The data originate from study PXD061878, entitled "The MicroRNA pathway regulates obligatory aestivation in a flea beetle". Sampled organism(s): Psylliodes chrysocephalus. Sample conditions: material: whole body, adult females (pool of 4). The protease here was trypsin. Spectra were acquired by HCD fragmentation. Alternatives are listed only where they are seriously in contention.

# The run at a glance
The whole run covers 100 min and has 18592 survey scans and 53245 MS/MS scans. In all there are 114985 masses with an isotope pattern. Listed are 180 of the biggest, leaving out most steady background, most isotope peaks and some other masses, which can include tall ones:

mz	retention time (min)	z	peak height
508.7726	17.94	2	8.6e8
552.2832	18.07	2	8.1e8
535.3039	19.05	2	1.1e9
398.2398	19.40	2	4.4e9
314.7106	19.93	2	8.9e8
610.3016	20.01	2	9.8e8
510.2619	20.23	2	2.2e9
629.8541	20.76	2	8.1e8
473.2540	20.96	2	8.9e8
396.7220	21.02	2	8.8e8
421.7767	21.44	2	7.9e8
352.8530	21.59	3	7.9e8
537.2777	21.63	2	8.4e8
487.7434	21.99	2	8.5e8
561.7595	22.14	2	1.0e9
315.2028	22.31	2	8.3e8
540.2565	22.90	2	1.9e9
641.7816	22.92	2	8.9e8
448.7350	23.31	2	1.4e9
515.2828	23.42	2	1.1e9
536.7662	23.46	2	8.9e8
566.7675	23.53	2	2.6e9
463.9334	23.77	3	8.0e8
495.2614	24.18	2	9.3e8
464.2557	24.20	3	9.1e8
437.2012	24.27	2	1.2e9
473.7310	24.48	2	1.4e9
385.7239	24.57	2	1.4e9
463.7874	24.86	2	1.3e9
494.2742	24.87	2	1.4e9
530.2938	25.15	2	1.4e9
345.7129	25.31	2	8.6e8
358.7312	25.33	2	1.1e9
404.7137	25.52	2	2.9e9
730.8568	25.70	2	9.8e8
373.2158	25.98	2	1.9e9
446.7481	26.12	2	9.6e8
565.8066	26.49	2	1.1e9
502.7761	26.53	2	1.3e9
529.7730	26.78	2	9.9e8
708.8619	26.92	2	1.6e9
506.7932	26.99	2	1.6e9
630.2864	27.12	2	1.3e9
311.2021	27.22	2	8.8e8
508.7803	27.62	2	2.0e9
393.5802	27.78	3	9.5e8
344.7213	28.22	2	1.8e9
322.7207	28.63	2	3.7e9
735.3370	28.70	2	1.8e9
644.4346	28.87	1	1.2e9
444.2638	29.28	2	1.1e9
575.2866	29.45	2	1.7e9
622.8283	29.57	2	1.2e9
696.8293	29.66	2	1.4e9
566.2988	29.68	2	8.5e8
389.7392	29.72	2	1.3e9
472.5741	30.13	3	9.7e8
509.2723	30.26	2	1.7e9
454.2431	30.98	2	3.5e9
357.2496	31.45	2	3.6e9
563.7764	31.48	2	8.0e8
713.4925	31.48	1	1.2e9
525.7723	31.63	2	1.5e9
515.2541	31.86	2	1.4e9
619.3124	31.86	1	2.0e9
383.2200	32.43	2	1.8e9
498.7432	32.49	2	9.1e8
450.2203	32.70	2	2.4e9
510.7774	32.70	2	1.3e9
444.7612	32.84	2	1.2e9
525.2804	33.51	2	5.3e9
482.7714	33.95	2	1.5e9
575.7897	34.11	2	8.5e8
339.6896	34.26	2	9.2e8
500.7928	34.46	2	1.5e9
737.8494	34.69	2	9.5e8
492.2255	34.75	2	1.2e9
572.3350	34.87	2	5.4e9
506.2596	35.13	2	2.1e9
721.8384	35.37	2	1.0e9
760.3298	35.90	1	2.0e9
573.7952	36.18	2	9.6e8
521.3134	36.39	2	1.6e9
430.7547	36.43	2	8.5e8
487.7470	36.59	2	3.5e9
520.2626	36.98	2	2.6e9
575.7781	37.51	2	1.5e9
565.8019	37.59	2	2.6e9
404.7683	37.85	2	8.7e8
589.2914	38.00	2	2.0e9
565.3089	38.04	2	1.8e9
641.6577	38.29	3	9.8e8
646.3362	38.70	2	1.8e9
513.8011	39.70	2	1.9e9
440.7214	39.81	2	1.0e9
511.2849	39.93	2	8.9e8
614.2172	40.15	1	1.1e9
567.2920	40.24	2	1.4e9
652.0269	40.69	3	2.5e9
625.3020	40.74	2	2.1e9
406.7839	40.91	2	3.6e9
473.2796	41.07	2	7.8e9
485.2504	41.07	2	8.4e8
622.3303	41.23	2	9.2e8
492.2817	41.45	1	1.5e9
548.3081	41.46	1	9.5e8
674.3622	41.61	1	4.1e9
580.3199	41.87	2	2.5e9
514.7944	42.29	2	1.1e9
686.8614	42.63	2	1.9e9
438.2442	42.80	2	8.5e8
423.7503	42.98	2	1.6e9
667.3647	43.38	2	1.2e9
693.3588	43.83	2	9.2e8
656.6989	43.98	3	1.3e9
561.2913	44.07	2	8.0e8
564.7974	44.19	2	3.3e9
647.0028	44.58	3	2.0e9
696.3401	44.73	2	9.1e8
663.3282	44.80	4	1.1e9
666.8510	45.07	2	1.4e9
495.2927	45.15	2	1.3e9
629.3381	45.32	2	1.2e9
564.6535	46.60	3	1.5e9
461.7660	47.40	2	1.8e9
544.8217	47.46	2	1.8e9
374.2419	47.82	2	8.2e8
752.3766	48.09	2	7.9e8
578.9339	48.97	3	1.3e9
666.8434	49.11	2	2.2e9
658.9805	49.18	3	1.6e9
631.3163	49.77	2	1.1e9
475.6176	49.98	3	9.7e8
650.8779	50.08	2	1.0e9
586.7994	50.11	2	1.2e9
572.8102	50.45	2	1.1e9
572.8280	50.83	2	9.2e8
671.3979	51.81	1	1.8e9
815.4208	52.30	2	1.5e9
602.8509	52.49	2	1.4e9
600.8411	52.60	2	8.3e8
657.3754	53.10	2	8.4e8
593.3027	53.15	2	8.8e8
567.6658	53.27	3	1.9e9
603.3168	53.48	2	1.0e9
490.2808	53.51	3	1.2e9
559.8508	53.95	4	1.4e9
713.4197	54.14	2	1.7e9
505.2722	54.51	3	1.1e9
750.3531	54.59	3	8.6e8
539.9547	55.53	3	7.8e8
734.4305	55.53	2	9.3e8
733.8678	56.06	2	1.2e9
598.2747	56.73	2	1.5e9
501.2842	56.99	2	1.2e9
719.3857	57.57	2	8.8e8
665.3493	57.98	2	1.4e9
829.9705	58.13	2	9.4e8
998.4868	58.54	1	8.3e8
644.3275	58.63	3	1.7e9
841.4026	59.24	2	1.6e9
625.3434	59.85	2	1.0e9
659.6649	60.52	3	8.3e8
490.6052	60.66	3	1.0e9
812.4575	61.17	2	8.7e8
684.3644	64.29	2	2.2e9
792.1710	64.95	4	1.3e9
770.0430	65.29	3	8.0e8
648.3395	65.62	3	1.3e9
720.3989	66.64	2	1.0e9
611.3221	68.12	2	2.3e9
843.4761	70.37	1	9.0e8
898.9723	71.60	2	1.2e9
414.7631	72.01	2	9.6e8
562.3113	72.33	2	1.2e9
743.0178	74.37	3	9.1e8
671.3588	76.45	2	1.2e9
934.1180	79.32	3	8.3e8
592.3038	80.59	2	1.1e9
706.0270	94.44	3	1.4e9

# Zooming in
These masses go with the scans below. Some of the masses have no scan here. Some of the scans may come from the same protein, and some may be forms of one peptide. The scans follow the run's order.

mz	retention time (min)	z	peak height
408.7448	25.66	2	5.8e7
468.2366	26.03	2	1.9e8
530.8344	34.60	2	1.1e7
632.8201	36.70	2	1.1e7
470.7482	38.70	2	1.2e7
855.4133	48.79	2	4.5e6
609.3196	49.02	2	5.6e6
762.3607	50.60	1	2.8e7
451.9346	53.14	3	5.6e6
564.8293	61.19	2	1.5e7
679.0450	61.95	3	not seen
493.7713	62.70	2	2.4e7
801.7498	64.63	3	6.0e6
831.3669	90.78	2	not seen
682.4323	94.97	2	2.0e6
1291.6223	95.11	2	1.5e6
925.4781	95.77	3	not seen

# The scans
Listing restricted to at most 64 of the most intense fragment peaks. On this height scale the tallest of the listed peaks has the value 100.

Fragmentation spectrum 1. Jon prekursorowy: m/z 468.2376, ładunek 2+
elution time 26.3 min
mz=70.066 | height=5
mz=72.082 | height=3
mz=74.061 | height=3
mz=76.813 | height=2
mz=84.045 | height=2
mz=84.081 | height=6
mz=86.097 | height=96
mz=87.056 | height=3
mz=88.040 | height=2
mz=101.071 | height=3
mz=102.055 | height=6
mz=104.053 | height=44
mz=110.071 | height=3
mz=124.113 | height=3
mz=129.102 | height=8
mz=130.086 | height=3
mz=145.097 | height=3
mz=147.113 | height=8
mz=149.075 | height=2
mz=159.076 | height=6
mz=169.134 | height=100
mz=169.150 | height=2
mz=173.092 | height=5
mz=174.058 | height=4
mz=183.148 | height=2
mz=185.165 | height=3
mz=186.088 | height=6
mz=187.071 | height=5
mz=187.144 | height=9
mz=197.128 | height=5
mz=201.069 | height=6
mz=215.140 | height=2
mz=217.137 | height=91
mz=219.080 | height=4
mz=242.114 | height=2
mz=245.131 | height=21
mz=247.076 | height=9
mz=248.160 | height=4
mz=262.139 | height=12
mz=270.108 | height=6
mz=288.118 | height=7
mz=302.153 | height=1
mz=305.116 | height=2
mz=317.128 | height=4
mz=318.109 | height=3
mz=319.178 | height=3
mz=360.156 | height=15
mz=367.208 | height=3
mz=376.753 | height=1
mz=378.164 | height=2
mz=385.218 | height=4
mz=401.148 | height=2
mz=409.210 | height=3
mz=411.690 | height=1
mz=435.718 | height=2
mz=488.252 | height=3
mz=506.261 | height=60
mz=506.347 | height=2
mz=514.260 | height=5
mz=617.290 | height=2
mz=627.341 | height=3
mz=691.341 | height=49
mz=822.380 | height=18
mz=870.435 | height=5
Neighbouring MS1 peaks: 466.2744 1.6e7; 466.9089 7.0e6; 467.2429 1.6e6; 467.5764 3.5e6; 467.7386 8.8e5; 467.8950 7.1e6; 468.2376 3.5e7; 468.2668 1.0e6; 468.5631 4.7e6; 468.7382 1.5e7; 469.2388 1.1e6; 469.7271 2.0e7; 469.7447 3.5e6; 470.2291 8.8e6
Leading candidate: unassigned

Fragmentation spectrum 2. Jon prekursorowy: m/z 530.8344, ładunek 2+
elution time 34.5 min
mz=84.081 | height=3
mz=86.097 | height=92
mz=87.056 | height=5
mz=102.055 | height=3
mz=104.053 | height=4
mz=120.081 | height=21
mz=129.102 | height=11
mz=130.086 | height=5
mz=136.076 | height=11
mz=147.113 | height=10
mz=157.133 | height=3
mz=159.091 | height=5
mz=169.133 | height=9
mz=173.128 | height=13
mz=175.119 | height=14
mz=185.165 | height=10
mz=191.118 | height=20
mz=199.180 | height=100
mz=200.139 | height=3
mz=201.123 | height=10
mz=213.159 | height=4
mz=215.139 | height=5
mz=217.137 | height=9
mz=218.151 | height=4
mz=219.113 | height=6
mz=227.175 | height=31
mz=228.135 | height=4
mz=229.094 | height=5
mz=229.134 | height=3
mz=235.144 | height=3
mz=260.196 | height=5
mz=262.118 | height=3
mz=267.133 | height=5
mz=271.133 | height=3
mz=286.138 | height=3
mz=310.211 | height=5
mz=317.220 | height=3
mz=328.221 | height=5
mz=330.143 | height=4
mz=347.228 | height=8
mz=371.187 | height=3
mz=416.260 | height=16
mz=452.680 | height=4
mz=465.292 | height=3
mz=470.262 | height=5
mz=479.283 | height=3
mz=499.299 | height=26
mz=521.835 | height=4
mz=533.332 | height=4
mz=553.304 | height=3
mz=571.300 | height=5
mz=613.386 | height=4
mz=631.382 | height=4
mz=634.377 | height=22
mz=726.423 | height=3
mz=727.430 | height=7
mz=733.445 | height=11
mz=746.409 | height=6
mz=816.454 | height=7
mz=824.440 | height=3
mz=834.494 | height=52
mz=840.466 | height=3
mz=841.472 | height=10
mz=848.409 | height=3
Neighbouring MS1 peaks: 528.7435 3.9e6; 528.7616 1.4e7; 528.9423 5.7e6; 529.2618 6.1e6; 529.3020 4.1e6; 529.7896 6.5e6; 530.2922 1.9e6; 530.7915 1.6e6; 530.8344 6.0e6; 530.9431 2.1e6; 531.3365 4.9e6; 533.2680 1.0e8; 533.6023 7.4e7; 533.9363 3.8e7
Leading candidate: LITVTSVTVK
Certainty: confident
Source protein: Alanine--glyoxylate aminotransferase (PSYICH_LOCUS15400, A0A9P0DAQ4)
Assignments: 147.113 is y1 | 347.228 is y3 | 533.332 is y5 | 634.377 is y6 | 733.445 is y7 | 834.494 is y8 | 227.175 is b2 | 328.221 is b3 | 129.102 is y1-H2O | 130.086 is y1-NH3 | 465.292 is y9-H2O 2+ | 310.211 is b3-H2O | 199.180 is a2 | 173.128 is internal TV-CO | 201.123 is internal TV | 215.139 is internal IT | 84.081 is imm(K-NH3) | 86.097 is imm(L/I)

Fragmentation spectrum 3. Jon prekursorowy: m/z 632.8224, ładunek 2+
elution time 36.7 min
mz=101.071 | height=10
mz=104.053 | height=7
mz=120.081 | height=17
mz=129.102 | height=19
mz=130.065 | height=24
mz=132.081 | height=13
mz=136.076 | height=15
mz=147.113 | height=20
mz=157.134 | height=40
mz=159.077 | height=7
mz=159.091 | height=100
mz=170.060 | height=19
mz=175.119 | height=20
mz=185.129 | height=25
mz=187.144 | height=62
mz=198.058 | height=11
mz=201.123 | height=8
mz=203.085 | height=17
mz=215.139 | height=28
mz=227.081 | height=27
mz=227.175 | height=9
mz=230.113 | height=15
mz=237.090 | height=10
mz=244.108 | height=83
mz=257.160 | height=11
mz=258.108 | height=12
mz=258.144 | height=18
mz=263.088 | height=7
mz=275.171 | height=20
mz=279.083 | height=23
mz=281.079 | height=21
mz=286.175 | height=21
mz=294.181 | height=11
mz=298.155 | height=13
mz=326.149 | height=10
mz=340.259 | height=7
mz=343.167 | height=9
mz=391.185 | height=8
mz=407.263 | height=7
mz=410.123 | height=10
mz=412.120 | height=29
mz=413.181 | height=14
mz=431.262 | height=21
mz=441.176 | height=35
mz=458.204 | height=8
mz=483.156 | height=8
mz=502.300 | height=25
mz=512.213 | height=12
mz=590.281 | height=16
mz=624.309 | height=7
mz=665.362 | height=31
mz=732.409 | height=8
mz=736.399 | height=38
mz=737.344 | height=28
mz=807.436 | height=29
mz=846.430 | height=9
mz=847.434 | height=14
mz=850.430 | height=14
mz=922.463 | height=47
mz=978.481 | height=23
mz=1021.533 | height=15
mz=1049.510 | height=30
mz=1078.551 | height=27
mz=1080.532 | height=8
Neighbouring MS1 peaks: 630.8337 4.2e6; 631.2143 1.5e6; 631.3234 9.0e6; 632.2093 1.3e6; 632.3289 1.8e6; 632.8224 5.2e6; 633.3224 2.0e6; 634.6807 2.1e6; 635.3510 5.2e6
Leading candidate: WGVDAAYAGVQK
Certainty: confident
Source protein: Alanine--glyoxylate aminotransferase (PSYICH_LOCUS15400, A0A9P0DAQ4)
Assignments: 147.113 is y1 | 275.171 is y2 | 431.262 is y4 | 502.300 is y5 | 665.362 is y6 | 736.399 is y7 | 807.436 is y8 | 922.463 is y9 | 1021.533 is y10 | 1078.551 is y11 | 244.108 is b2 | 458.204 is b4 | 129.102 is y1-H2O | 257.160 is y2-H2O | 258.144 is y2-NH3 | 624.309 is prec-NH3 2+ | 258.108 is internal DAA | 101.071 is imm(Q) | 136.076 is imm(Y) | 159.091 is imm(W)

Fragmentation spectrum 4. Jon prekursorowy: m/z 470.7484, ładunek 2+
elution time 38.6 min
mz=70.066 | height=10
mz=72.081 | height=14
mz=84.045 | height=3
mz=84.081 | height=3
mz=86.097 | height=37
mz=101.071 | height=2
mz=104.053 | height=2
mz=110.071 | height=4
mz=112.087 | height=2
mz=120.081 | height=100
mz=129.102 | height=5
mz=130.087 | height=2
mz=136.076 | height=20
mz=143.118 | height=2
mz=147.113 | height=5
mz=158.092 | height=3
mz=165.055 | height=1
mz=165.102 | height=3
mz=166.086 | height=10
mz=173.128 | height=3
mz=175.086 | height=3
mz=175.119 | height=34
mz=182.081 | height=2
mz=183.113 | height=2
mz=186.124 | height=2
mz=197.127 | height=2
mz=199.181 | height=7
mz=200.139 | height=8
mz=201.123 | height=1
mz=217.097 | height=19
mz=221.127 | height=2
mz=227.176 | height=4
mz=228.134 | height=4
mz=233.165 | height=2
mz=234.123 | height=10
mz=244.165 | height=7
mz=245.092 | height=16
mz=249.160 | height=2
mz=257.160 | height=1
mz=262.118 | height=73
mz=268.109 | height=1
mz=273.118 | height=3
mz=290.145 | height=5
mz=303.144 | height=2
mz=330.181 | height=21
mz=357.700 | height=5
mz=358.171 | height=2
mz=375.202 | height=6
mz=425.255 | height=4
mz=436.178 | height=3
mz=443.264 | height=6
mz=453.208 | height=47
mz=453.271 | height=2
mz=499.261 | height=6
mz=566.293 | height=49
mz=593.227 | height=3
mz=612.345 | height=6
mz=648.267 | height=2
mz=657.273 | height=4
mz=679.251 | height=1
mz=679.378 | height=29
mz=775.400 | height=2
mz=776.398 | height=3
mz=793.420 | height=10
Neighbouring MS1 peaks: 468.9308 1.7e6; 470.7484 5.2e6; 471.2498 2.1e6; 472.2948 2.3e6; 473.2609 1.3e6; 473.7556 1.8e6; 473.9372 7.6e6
Leading candidate: FNILYDR
Certainty: likely
Alternative assignments: FNLIYDR [unlikely]
Leucine and isoleucine cannot be told apart here.
Source protein: coproporphyrinogen oxidase (PSYICH_LOCUS5007, A0A9P0CPK1)
Assignments (first sequence): 175.119 is y1 | 290.145 is y2 | 453.208 is y3 | 566.293 is y4 | 679.378 is y5 | 793.420 is y6 | 262.118 is b2 | 375.202 is b3 | 158.092 is y1-NH3 | 273.118 is y2-NH3 | 436.178 is y3-NH3 | 776.398 is y6-NH3 | 245.092 is b2-NH3 | 234.123 is a2 | 199.181 is internal IL-CO | 200.139 is internal NI-CO | 227.176 is internal IL | 228.134 is internal NI | 86.097 is imm(L/I) | 112.087 is imm(R-NH3) | 120.081 is imm(F) | 136.076 is imm(Y)

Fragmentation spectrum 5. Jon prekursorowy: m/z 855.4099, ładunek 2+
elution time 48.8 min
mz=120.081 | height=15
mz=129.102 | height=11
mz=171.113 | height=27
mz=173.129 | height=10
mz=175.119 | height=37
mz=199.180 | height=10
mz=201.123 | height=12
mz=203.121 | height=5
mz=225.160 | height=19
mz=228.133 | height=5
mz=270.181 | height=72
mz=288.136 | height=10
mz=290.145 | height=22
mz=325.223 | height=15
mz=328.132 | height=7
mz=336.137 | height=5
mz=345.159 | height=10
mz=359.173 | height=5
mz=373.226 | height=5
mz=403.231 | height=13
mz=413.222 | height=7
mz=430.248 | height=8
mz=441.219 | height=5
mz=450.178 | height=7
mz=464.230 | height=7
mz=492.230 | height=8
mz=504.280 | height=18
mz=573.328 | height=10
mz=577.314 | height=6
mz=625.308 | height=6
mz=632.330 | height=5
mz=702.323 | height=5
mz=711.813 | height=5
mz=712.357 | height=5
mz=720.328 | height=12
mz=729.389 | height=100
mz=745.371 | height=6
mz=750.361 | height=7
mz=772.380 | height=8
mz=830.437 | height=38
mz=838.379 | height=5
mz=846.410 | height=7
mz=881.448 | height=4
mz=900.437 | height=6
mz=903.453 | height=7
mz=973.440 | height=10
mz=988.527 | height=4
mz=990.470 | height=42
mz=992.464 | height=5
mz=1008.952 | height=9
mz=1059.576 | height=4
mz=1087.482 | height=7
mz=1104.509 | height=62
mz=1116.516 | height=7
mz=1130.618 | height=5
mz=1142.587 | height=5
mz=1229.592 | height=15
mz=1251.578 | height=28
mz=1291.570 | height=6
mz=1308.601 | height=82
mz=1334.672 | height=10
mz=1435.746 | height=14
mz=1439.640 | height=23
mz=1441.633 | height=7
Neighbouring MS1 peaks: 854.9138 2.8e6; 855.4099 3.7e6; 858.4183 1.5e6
Leading candidate: IGVMGFNC(+57.02)TPQTIDR picked at isotope +1
Certainty: confident
Source protein: Alanine--glyoxylate aminotransferase (PSYICH_LOCUS15400, A0A9P0DAQ4)
Assignments: 175.119 is y1 | 290.145 is y2 | 403.231 is y3 | 504.280 is y4 | 632.330 is y5 | 729.389 is y6 | 830.437 is y7 | 990.470 is y8 | 1104.509 is y9 | 1251.578 is y10 | 1308.601 is y11 | 1439.640 is y12 | 720.328 is y12 2+ | 171.113 is b2 | 270.181 is b3 | 712.357 is y6-NH3 | 973.440 is y8-NH3 | 1087.482 is y9-NH3 | 1291.570 is y11-NH3 | 711.813 is y12-NH3 2+ | 702.323 is b7-NH3 | 288.136 is internal GVM | 336.137 is internal MGF | 345.159 is internal GVMG | 450.178 is internal MGFN | 120.081 is imm(F)

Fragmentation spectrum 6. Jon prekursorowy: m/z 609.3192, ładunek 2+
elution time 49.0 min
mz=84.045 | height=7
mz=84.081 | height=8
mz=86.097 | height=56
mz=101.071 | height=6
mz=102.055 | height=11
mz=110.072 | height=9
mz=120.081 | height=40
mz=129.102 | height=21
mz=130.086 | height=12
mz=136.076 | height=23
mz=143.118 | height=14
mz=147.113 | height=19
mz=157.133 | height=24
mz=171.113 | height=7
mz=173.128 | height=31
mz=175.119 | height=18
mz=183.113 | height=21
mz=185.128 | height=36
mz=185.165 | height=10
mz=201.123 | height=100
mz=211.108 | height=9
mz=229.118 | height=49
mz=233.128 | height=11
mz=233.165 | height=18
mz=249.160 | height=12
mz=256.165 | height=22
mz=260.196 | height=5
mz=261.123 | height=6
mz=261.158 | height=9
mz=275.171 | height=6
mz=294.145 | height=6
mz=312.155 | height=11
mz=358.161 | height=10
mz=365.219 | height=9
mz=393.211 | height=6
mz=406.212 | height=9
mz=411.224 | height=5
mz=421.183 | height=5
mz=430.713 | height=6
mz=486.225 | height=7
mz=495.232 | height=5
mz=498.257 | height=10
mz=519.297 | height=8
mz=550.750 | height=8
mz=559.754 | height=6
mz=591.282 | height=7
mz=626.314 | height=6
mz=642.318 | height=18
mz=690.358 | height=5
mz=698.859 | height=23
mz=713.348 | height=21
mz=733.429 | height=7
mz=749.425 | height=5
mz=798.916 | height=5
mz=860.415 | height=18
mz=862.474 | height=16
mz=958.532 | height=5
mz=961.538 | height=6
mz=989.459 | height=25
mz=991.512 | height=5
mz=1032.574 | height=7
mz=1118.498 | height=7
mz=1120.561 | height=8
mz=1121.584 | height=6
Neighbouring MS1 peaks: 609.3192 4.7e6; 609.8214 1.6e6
Leading candidate: unassigned

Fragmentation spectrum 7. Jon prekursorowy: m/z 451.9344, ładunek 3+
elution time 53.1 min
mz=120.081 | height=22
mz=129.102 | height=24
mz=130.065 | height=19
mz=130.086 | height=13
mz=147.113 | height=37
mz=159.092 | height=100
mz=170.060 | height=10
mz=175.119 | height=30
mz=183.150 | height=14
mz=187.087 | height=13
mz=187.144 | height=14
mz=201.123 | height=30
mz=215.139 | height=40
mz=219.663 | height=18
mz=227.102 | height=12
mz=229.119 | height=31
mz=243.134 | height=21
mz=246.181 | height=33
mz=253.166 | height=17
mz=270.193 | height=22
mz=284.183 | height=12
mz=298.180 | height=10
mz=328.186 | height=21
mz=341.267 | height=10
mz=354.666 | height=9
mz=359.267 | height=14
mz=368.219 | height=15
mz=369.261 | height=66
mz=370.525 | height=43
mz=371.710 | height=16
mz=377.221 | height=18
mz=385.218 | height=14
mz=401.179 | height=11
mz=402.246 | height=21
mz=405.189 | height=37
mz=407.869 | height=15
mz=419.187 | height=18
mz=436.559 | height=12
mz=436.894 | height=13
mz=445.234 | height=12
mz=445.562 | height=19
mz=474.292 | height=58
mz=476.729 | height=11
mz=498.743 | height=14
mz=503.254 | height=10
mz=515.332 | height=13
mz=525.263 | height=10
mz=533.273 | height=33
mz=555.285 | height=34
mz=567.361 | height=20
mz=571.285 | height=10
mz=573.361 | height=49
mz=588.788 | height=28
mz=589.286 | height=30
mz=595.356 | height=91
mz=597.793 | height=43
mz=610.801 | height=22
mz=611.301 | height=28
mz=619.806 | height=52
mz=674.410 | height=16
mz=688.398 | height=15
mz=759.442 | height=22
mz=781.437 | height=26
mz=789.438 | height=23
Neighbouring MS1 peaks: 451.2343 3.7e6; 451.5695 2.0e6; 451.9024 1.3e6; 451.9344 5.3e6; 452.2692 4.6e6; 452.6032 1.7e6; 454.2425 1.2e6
Leading candidate: LRVPEWVDIVK
Certainty: confident
Source protein: Ribosomal protein S19 (PSYICH_LOCUS6471, A0A9P0CVB8)
Assignments: 147.113 is y1 | 246.181 is y2 | 359.267 is y3 | 474.292 is y4 | 573.361 is y5 | 759.442 is y6 | 270.193 is b2 | 369.261 is b3 | 595.356 is b5 | 298.180 is b5 2+ | 781.437 is b6 | 129.102 is y1-H2O | 130.086 is y1-NH3 | 371.710 is y6-NH3 2+ | 253.166 is b2-NH3 | 341.267 is a3 | 567.361 is a5 | 328.186 is internal VDI | 401.179 is internal WVD | 159.092 is imm(W)

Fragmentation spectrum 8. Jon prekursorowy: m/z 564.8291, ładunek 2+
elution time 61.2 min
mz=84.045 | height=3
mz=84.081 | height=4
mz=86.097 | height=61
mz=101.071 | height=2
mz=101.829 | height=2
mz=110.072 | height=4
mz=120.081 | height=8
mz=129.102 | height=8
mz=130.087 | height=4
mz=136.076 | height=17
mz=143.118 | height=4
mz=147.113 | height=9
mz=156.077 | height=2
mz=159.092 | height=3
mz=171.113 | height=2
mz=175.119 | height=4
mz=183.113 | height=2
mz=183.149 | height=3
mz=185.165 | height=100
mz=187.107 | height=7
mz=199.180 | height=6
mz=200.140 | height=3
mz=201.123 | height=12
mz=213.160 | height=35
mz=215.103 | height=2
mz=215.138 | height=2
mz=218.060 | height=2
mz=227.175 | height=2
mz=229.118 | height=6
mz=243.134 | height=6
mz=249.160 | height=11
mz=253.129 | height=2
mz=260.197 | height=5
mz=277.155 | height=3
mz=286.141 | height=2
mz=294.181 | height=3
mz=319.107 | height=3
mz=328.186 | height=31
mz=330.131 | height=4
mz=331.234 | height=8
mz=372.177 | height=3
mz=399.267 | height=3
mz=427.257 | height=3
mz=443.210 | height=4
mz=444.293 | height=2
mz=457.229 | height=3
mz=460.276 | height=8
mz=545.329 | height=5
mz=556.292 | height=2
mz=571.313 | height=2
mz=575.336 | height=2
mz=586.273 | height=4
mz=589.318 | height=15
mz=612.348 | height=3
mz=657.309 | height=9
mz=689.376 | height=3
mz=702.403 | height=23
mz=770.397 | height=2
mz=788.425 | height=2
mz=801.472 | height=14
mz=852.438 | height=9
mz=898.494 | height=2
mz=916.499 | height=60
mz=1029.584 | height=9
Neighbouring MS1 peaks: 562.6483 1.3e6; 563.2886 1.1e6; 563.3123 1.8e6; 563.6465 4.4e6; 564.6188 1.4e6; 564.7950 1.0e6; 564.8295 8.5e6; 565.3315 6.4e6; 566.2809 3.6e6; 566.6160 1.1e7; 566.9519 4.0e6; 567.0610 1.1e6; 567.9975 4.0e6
Leading candidate: VLDVLEEALK
Certainty: confident
Source protein: Alanine--glyoxylate aminotransferase (PSYICH_LOCUS15400, A0A9P0DAQ4)
Assignments: 147.113 is y1 | 260.197 is y2 | 331.234 is y3 | 460.276 is y4 | 589.318 is y5 | 702.403 is y6 | 801.472 is y7 | 916.499 is y8 | 1029.584 is y9 | 213.160 is b2 | 328.186 is b3 | 427.257 is b4 | 129.102 is y1-H2O | 130.087 is y1-NH3 | 571.313 is y5-H2O | 898.494 is y8-H2O | 185.165 is a2 | 187.107 is internal DV-CO | 201.123 is internal LD-CO | 215.103 is internal DV | 215.138 is internal LE-CO | 229.118 is internal LD | 243.134 is internal LE | 330.131 is internal EEA | 372.177 is internal LEE | 457.229 is internal DVLE | 84.045 is imm(E-H2O) | 84.081 is imm(K-NH3) | 86.097 is imm(L/I)

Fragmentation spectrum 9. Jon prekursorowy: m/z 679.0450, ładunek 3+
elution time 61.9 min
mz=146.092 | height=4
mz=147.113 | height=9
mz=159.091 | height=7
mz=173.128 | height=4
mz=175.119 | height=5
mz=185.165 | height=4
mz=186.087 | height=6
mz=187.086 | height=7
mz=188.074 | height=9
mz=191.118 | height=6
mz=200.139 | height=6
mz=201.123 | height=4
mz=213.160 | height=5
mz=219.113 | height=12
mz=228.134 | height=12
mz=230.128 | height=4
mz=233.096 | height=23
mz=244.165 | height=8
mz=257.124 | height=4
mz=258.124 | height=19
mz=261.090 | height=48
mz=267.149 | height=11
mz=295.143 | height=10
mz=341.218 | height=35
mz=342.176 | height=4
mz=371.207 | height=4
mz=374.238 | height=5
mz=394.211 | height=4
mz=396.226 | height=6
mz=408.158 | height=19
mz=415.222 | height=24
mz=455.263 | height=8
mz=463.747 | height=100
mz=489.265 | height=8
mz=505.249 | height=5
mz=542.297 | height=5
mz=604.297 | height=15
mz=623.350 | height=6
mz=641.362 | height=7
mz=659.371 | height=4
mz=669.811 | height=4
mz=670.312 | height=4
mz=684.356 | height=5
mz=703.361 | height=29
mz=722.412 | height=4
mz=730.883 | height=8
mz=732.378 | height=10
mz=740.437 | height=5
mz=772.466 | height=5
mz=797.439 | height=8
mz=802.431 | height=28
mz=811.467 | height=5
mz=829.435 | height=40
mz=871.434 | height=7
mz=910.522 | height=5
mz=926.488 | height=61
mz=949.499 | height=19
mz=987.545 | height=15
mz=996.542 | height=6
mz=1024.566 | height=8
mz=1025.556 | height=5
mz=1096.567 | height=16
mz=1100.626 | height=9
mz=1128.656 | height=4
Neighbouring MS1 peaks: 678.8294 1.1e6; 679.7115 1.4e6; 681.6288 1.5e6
Leading candidate: AGVNISVVAGQLPPGAVAQMR
Certainty: confident
Source protein: coproporphyrinogen oxidase (PSYICH_LOCUS5007, A0A9P0CPK1)
Assignments: 175.119 is y1 | 732.378 is y7 | 829.435 is y8 | 415.222 is y8 2+ | 926.488 is y9 | 463.747 is y9 2+ | 228.134 is b3 | 342.176 is b4 | 455.263 is b5 | 542.297 is b6 | 641.362 is b7 | 740.437 is b8 | 811.467 is b9 | 996.542 is b11 | 623.350 is b7-H2O | 200.139 is a3 | 257.124 is internal AGQ | 396.226 is internal GQLP

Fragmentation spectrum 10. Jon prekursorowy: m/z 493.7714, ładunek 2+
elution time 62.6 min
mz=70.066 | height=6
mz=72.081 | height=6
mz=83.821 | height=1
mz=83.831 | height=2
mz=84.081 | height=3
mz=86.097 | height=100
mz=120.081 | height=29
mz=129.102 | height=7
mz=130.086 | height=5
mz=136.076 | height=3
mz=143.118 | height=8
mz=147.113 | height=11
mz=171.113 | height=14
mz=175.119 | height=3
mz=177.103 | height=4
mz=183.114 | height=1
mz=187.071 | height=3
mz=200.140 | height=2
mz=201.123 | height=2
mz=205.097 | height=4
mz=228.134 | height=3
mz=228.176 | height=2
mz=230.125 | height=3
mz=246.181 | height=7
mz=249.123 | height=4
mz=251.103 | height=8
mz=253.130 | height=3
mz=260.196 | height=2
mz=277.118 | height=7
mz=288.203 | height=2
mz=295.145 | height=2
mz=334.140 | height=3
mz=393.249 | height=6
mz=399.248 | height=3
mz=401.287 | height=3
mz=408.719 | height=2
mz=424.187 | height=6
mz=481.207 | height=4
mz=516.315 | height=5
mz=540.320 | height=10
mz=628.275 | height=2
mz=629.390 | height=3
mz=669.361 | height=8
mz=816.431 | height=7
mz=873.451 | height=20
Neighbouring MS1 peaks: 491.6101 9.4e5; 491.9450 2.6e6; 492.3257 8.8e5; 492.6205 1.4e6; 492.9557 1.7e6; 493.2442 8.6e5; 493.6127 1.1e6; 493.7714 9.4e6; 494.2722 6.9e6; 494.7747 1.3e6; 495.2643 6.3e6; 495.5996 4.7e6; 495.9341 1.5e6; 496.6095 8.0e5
Leading candidate: LGFEFFVK
Certainty: confident
Source protein: Alanine--glyoxylate aminotransferase (PSYICH_LOCUS15400, A0A9P0DAQ4)
Assignments: 147.113 is y1 | 246.181 is y2 | 393.249 is y3 | 540.320 is y4 | 669.361 is y5 | 816.431 is y6 | 408.719 is y6 2+ | 873.451 is y7 | 171.113 is b2 | 129.102 is y1-H2O | 130.086 is y1-NH3 | 143.118 is a2 | 177.103 is internal GF-CO | 205.097 is internal GF | 249.123 is internal FE-CO | 277.118 is internal FE | 295.145 is internal FF | 334.140 is internal GFE | 424.187 is internal FEF | 481.207 is internal GFEF | 72.081 is imm(V) | 84.081 is imm(K-NH3) | 86.097 is imm(L/I) | 120.081 is imm(F)

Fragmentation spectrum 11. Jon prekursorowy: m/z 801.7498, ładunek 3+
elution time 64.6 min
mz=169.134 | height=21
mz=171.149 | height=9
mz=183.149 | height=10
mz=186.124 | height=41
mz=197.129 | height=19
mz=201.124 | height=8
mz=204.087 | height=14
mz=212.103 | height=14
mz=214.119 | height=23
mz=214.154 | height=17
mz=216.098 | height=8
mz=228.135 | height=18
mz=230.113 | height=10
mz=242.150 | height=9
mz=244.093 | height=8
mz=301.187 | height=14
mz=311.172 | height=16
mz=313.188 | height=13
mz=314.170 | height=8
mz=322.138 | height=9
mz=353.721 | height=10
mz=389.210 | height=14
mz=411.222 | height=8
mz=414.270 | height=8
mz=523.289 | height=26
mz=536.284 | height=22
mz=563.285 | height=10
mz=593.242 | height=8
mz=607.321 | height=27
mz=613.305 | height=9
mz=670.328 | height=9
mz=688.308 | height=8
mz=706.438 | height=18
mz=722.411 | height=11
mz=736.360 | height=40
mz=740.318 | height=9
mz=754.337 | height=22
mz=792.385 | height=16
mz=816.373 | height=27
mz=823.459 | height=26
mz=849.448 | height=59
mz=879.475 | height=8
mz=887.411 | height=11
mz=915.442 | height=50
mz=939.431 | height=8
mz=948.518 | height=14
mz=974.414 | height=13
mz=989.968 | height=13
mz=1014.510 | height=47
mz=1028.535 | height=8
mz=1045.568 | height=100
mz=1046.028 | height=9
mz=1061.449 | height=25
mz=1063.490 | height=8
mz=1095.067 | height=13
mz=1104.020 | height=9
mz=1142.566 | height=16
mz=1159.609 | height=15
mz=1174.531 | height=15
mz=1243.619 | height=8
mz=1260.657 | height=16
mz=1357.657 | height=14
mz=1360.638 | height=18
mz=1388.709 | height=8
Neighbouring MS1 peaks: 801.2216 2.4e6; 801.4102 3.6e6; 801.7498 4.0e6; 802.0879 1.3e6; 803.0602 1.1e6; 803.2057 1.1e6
Leading candidate: NVVLLN(+0.98)HGMFGSSENYILLGPK
Certainty: unlikely
Alternative assignments: NVVLLNHGMFGSSEN(+0.98)YILLGPK [unlikely]
The site of the modification is ambiguous.
Source protein: Lipase (PSYICH_LOCUS7951, A0A9P0GEV8), if the peptide is right
Assignments (first sequence): 301.187 is y3 | 414.270 is y4 | 1046.028 is y19 2+ | 214.119 is b2 | 313.188 is b3 | 1357.657 is b13 | 1260.657 is y12-NH3 | 670.328 is b13-H2O 2+ | 186.124 is a2

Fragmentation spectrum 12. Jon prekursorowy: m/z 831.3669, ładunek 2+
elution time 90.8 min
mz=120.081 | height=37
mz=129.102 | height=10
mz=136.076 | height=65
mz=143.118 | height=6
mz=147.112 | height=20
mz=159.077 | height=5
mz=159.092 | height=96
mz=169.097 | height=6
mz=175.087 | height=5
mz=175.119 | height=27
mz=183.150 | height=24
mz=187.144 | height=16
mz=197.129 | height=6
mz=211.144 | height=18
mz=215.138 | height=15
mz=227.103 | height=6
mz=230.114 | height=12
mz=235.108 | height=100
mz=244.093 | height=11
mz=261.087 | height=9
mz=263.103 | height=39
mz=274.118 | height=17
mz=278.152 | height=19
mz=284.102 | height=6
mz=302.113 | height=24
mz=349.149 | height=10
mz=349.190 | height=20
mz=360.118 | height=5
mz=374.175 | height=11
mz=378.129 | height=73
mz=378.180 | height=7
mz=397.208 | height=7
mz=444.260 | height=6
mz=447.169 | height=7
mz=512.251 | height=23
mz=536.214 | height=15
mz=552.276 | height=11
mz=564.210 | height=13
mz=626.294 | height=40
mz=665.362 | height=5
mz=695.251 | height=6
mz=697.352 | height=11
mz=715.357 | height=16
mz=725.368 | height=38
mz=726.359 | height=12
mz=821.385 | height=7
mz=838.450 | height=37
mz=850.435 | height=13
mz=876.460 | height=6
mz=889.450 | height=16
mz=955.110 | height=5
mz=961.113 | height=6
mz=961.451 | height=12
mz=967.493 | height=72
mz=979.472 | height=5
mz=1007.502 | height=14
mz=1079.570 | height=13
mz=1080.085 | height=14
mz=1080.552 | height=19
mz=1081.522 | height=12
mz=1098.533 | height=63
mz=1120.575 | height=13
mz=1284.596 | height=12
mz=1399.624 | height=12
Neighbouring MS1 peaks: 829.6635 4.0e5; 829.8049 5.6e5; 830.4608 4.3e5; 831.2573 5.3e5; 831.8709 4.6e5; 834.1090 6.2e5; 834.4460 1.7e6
Leading candidate: DFDWMELVNYAMK
Certainty: confident
Source protein: Alanine--glyoxylate aminotransferase (PSYICH_LOCUS15400, A0A9P0DAQ4)
Assignments: 147.112 is y1 | 278.152 is y2 | 349.190 is y3 | 512.251 is y4 | 626.294 is y5 | 725.368 is y6 | 838.450 is y7 | 967.493 is y8 | 1098.533 is y9 | 1284.596 is y10 | 1399.624 is y11 | 263.103 is b2 | 378.129 is b3 | 564.210 is b4 | 695.251 is b5 | 129.102 is y1-H2O | 1081.522 is y9-NH3 | 360.118 is b3-H2O | 235.108 is a2 | 536.214 is a4 | 274.118 is internal DW-CO | 302.113 is internal DW | 349.149 is internal NYA | 374.175 is internal MEL | 447.169 is internal WME | 120.081 is imm(F) | 136.076 is imm(Y) | 159.092 is imm(W)

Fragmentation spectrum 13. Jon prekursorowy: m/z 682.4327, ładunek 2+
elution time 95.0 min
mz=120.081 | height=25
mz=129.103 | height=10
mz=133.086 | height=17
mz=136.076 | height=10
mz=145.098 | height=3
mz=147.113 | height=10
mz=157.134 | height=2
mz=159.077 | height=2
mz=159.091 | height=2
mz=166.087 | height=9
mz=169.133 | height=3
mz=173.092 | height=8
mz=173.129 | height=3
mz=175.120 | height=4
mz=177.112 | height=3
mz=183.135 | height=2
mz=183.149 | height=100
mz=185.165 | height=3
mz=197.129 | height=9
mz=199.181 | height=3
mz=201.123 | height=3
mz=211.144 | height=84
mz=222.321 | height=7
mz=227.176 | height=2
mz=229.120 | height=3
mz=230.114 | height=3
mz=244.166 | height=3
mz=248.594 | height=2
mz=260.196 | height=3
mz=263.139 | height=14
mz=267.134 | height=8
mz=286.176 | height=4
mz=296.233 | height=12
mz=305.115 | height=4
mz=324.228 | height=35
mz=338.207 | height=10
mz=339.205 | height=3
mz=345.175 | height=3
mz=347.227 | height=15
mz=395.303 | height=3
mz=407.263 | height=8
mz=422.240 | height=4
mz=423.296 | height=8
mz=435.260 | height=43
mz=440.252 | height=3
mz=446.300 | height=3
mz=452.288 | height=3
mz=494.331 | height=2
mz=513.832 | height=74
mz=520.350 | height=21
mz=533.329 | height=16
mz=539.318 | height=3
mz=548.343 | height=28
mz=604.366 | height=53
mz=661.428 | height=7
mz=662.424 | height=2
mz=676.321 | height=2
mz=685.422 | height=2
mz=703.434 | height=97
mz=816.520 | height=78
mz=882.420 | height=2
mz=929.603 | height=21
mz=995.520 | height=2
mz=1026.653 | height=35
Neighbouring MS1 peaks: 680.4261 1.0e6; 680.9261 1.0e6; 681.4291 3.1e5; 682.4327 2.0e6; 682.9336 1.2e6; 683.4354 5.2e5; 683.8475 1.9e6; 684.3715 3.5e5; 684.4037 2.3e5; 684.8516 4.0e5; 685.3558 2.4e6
Leading candidate: (-17.03)-QILPLIVASVSIK
Certainty: confident
Source protein: Lipase (PSYICH_LOCUS7951, A0A9P0GEV8)
Assignments: 147.113 is y1 | 260.196 is y2 | 347.227 is y3 | 446.300 is y4 | 533.329 is y5 | 604.366 is y6 | 703.434 is y7 | 816.520 is y8 | 929.603 is y9 | 1026.653 is y10 | 513.832 is y10 2+ | 338.207 is b3 | 435.260 is b4 | 548.343 is b5 | 661.428 is b6 | 129.103 is y1-H2O | 685.422 is y7-H2O | 197.129 is a2 | 407.263 is a4 | 520.350 is a5 | 159.077 is internal AS | 173.129 is internal SI-CO | 183.149 is internal LP-CO | 199.181 is internal IL-CO | 201.123 is internal SI | 211.144 is internal LP | 227.176 is internal IL | 324.228 is internal ILP | 345.175 is internal ASVS | 423.296 is internal PLIV | 494.331 is internal PLIVA

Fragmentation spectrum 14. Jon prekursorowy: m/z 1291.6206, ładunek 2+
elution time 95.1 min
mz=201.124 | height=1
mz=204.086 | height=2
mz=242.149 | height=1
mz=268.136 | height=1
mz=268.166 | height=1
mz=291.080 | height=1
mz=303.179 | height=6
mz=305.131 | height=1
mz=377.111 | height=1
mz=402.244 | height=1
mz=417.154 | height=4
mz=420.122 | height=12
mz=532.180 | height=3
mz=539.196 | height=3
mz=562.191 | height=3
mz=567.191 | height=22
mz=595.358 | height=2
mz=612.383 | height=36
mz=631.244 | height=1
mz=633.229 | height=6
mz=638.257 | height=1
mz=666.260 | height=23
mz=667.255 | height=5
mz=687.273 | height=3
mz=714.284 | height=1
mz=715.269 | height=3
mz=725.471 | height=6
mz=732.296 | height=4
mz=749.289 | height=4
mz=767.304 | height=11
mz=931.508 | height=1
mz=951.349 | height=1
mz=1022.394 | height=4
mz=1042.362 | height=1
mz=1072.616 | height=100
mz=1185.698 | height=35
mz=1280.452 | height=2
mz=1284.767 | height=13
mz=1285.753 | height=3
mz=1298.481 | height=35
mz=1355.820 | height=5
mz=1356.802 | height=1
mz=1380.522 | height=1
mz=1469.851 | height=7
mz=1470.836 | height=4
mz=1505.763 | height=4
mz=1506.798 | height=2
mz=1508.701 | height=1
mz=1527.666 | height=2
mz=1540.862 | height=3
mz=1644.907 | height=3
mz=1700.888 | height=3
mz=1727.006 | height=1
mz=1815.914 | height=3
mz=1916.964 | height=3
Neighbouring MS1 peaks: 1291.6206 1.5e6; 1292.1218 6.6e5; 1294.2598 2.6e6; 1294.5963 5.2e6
Leading candidate: C(+39.99)FEFVTDC(+57.02)ANAVIPSYIPLVQR
Certainty: likely
Source protein: coproporphyrinogen oxidase (PSYICH_LOCUS5007, A0A9P0CPK1), if the peptide is right
Assignments: 303.179 is y2 | 402.244 is y3 | 612.383 is y5 | 725.471 is y6 | 1072.616 is y9 | 1185.698 is y10 | 1284.767 is y11 | 1355.820 is y12 | 1469.851 is y13 | 1540.862 is y14 | 1700.888 is y15 | 1815.914 is y16 | 1916.964 is y17 | 291.080 is b2 | 420.122 is b3 | 567.191 is b4 | 666.260 is b5 | 767.304 is b6 | 1042.362 is b8 | 1298.481 is b11 | 595.358 is y5-NH3 | 749.289 is b6-H2O | 1280.452 is b11-H2O | 1380.522 is b12-NH3 | 539.196 is a4 | 201.124 is internal VT | 377.111 is internal TDC(+57.02) | 417.154 is internal C(+57.02)ANA

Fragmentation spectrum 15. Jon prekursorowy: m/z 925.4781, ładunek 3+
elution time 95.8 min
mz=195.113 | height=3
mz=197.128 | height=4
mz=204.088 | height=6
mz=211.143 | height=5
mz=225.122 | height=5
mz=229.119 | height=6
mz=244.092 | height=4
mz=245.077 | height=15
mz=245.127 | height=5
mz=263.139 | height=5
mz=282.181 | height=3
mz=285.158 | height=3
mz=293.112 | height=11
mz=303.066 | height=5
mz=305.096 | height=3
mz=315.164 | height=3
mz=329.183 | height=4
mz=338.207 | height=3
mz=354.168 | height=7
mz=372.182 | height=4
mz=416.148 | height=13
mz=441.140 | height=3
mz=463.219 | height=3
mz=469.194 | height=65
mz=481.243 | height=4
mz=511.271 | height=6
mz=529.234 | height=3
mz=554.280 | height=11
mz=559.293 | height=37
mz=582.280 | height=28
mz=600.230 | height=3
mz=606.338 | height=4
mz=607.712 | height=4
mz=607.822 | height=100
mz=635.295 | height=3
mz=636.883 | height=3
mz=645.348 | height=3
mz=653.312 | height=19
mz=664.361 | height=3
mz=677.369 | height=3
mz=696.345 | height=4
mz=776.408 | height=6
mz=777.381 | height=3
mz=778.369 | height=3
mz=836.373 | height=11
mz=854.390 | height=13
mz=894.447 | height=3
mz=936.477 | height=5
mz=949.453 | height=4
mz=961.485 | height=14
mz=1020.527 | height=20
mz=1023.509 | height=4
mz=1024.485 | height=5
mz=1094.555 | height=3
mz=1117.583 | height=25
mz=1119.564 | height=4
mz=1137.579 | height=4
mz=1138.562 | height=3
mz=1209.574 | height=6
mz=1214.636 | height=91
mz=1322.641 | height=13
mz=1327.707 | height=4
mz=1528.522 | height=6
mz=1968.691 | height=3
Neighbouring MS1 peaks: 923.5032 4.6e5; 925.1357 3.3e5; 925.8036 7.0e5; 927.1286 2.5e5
Leading candidate: Q(+0.98)LEDLANSLGIYELPPPFMSAAQLR
Certainty: likely
Alternative assignments: QLEDLANSLGIYELPPPFMSAAQLR picked at isotope +1 [unlikely]
The 1 Da shift has two readings: isotope or deamidation.
Source protein: Lipase (PSYICH_LOCUS7951, A0A9P0GEV8)
Assignments (first sequence): 776.408 is y7 | 1020.527 is y9 | 1117.583 is y10 | 559.293 is y10 2+ | 1214.636 is y11 | 607.822 is y11 2+ | 1327.707 is y12 | 664.361 is y12 2+ | 372.182 is b3 | 225.122 is b2-H2O | 354.168 is b3-H2O | 469.194 is b4-H2O | 582.280 is b5-H2O | 653.312 is b6-H2O | 854.390 is b8-H2O | 1024.485 is b10-H2O | 1137.579 is b11-H2O | 1138.562 is b11-NH3 | 195.113 is internal PP | 211.143 is internal LP | 229.119 is internal DL | 245.077 is internal ED | 245.127 is internal PF | 293.112 is internal YE | 315.164 is internal NSL | 463.219 is internal GIYE

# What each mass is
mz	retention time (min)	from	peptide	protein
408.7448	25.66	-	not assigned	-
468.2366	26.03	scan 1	not assigned	-
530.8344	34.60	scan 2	LITVTSVTVK	Alanine--glyoxylate aminotransferase (A0A9P0DAQ4)
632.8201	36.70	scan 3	WGVDAAYAGVQK	Alanine--glyoxylate aminotransferase (A0A9P0DAQ4)
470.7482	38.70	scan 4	FNILYDR (I or L uncertain)	coproporphyrinogen oxidase (A0A9P0CPK1)
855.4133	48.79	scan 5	IGVMGFNC(+57.02)TPQTIDR picked at isotope +1	Alanine--glyoxylate aminotransferase (A0A9P0DAQ4)
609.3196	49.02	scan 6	not assigned	-
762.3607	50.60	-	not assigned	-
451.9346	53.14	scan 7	LRVPEWVDIVK	Ribosomal protein S19 (A0A9P0CVB8)
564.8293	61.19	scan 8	VLDVLEEALK	Alanine--glyoxylate aminotransferase (A0A9P0DAQ4)
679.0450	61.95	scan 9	AGVNISVVAGQLPPGAVAQMR	coproporphyrinogen oxidase (A0A9P0CPK1)
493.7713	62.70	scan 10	LGFEFFVK	Alanine--glyoxylate aminotransferase (A0A9P0DAQ4)
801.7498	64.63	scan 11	NVVLLN(+0.98)HGMFGSSENYILLGPK (only a guess)	Lipase (A0A9P0GEV8), if the peptide is right
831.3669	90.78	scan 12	DFDWMELVNYAMK	Alanine--glyoxylate aminotransferase (A0A9P0DAQ4)
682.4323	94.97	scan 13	(-17.03)-QILPLIVASVSIK	Lipase (A0A9P0GEV8)
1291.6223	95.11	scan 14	C(+39.99)FEFVTDC(+57.02)ANAVIPSYIPLVQR (uncertain)	coproporphyrinogen oxidase (A0A9P0CPK1), if the peptide is right
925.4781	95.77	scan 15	Q(+0.98)LEDLANSLGIYELPPPFMSAAQLR (uncertain)	Lipase (A0A9P0GEV8)

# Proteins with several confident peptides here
- Scans 2, 3, 5, 8, 10 and 12: 6 peptides of Alanine--glyoxylate aminotransferase (PSYICH_LOCUS15400, A0A9P0DAQ4). These scans cover residues 193-204, 300-307, 313-335 and 355-379 of its 388 residues.
- Scans 4 and 9: 2 peptides of coproporphyrinogen oxidase (PSYICH_LOCUS5007, A0A9P0CPK1). These scans cover residues 121-141 and 310-316 of its 382 residues. Scan 14 may belong here too.
- Scans 13 and 15: 2 peptides of Lipase (PSYICH_LOCUS7951, A0A9P0GEV8). These scans cover residues 212-236 and 275-287 of its 398 residues. Scan 11 may belong here too.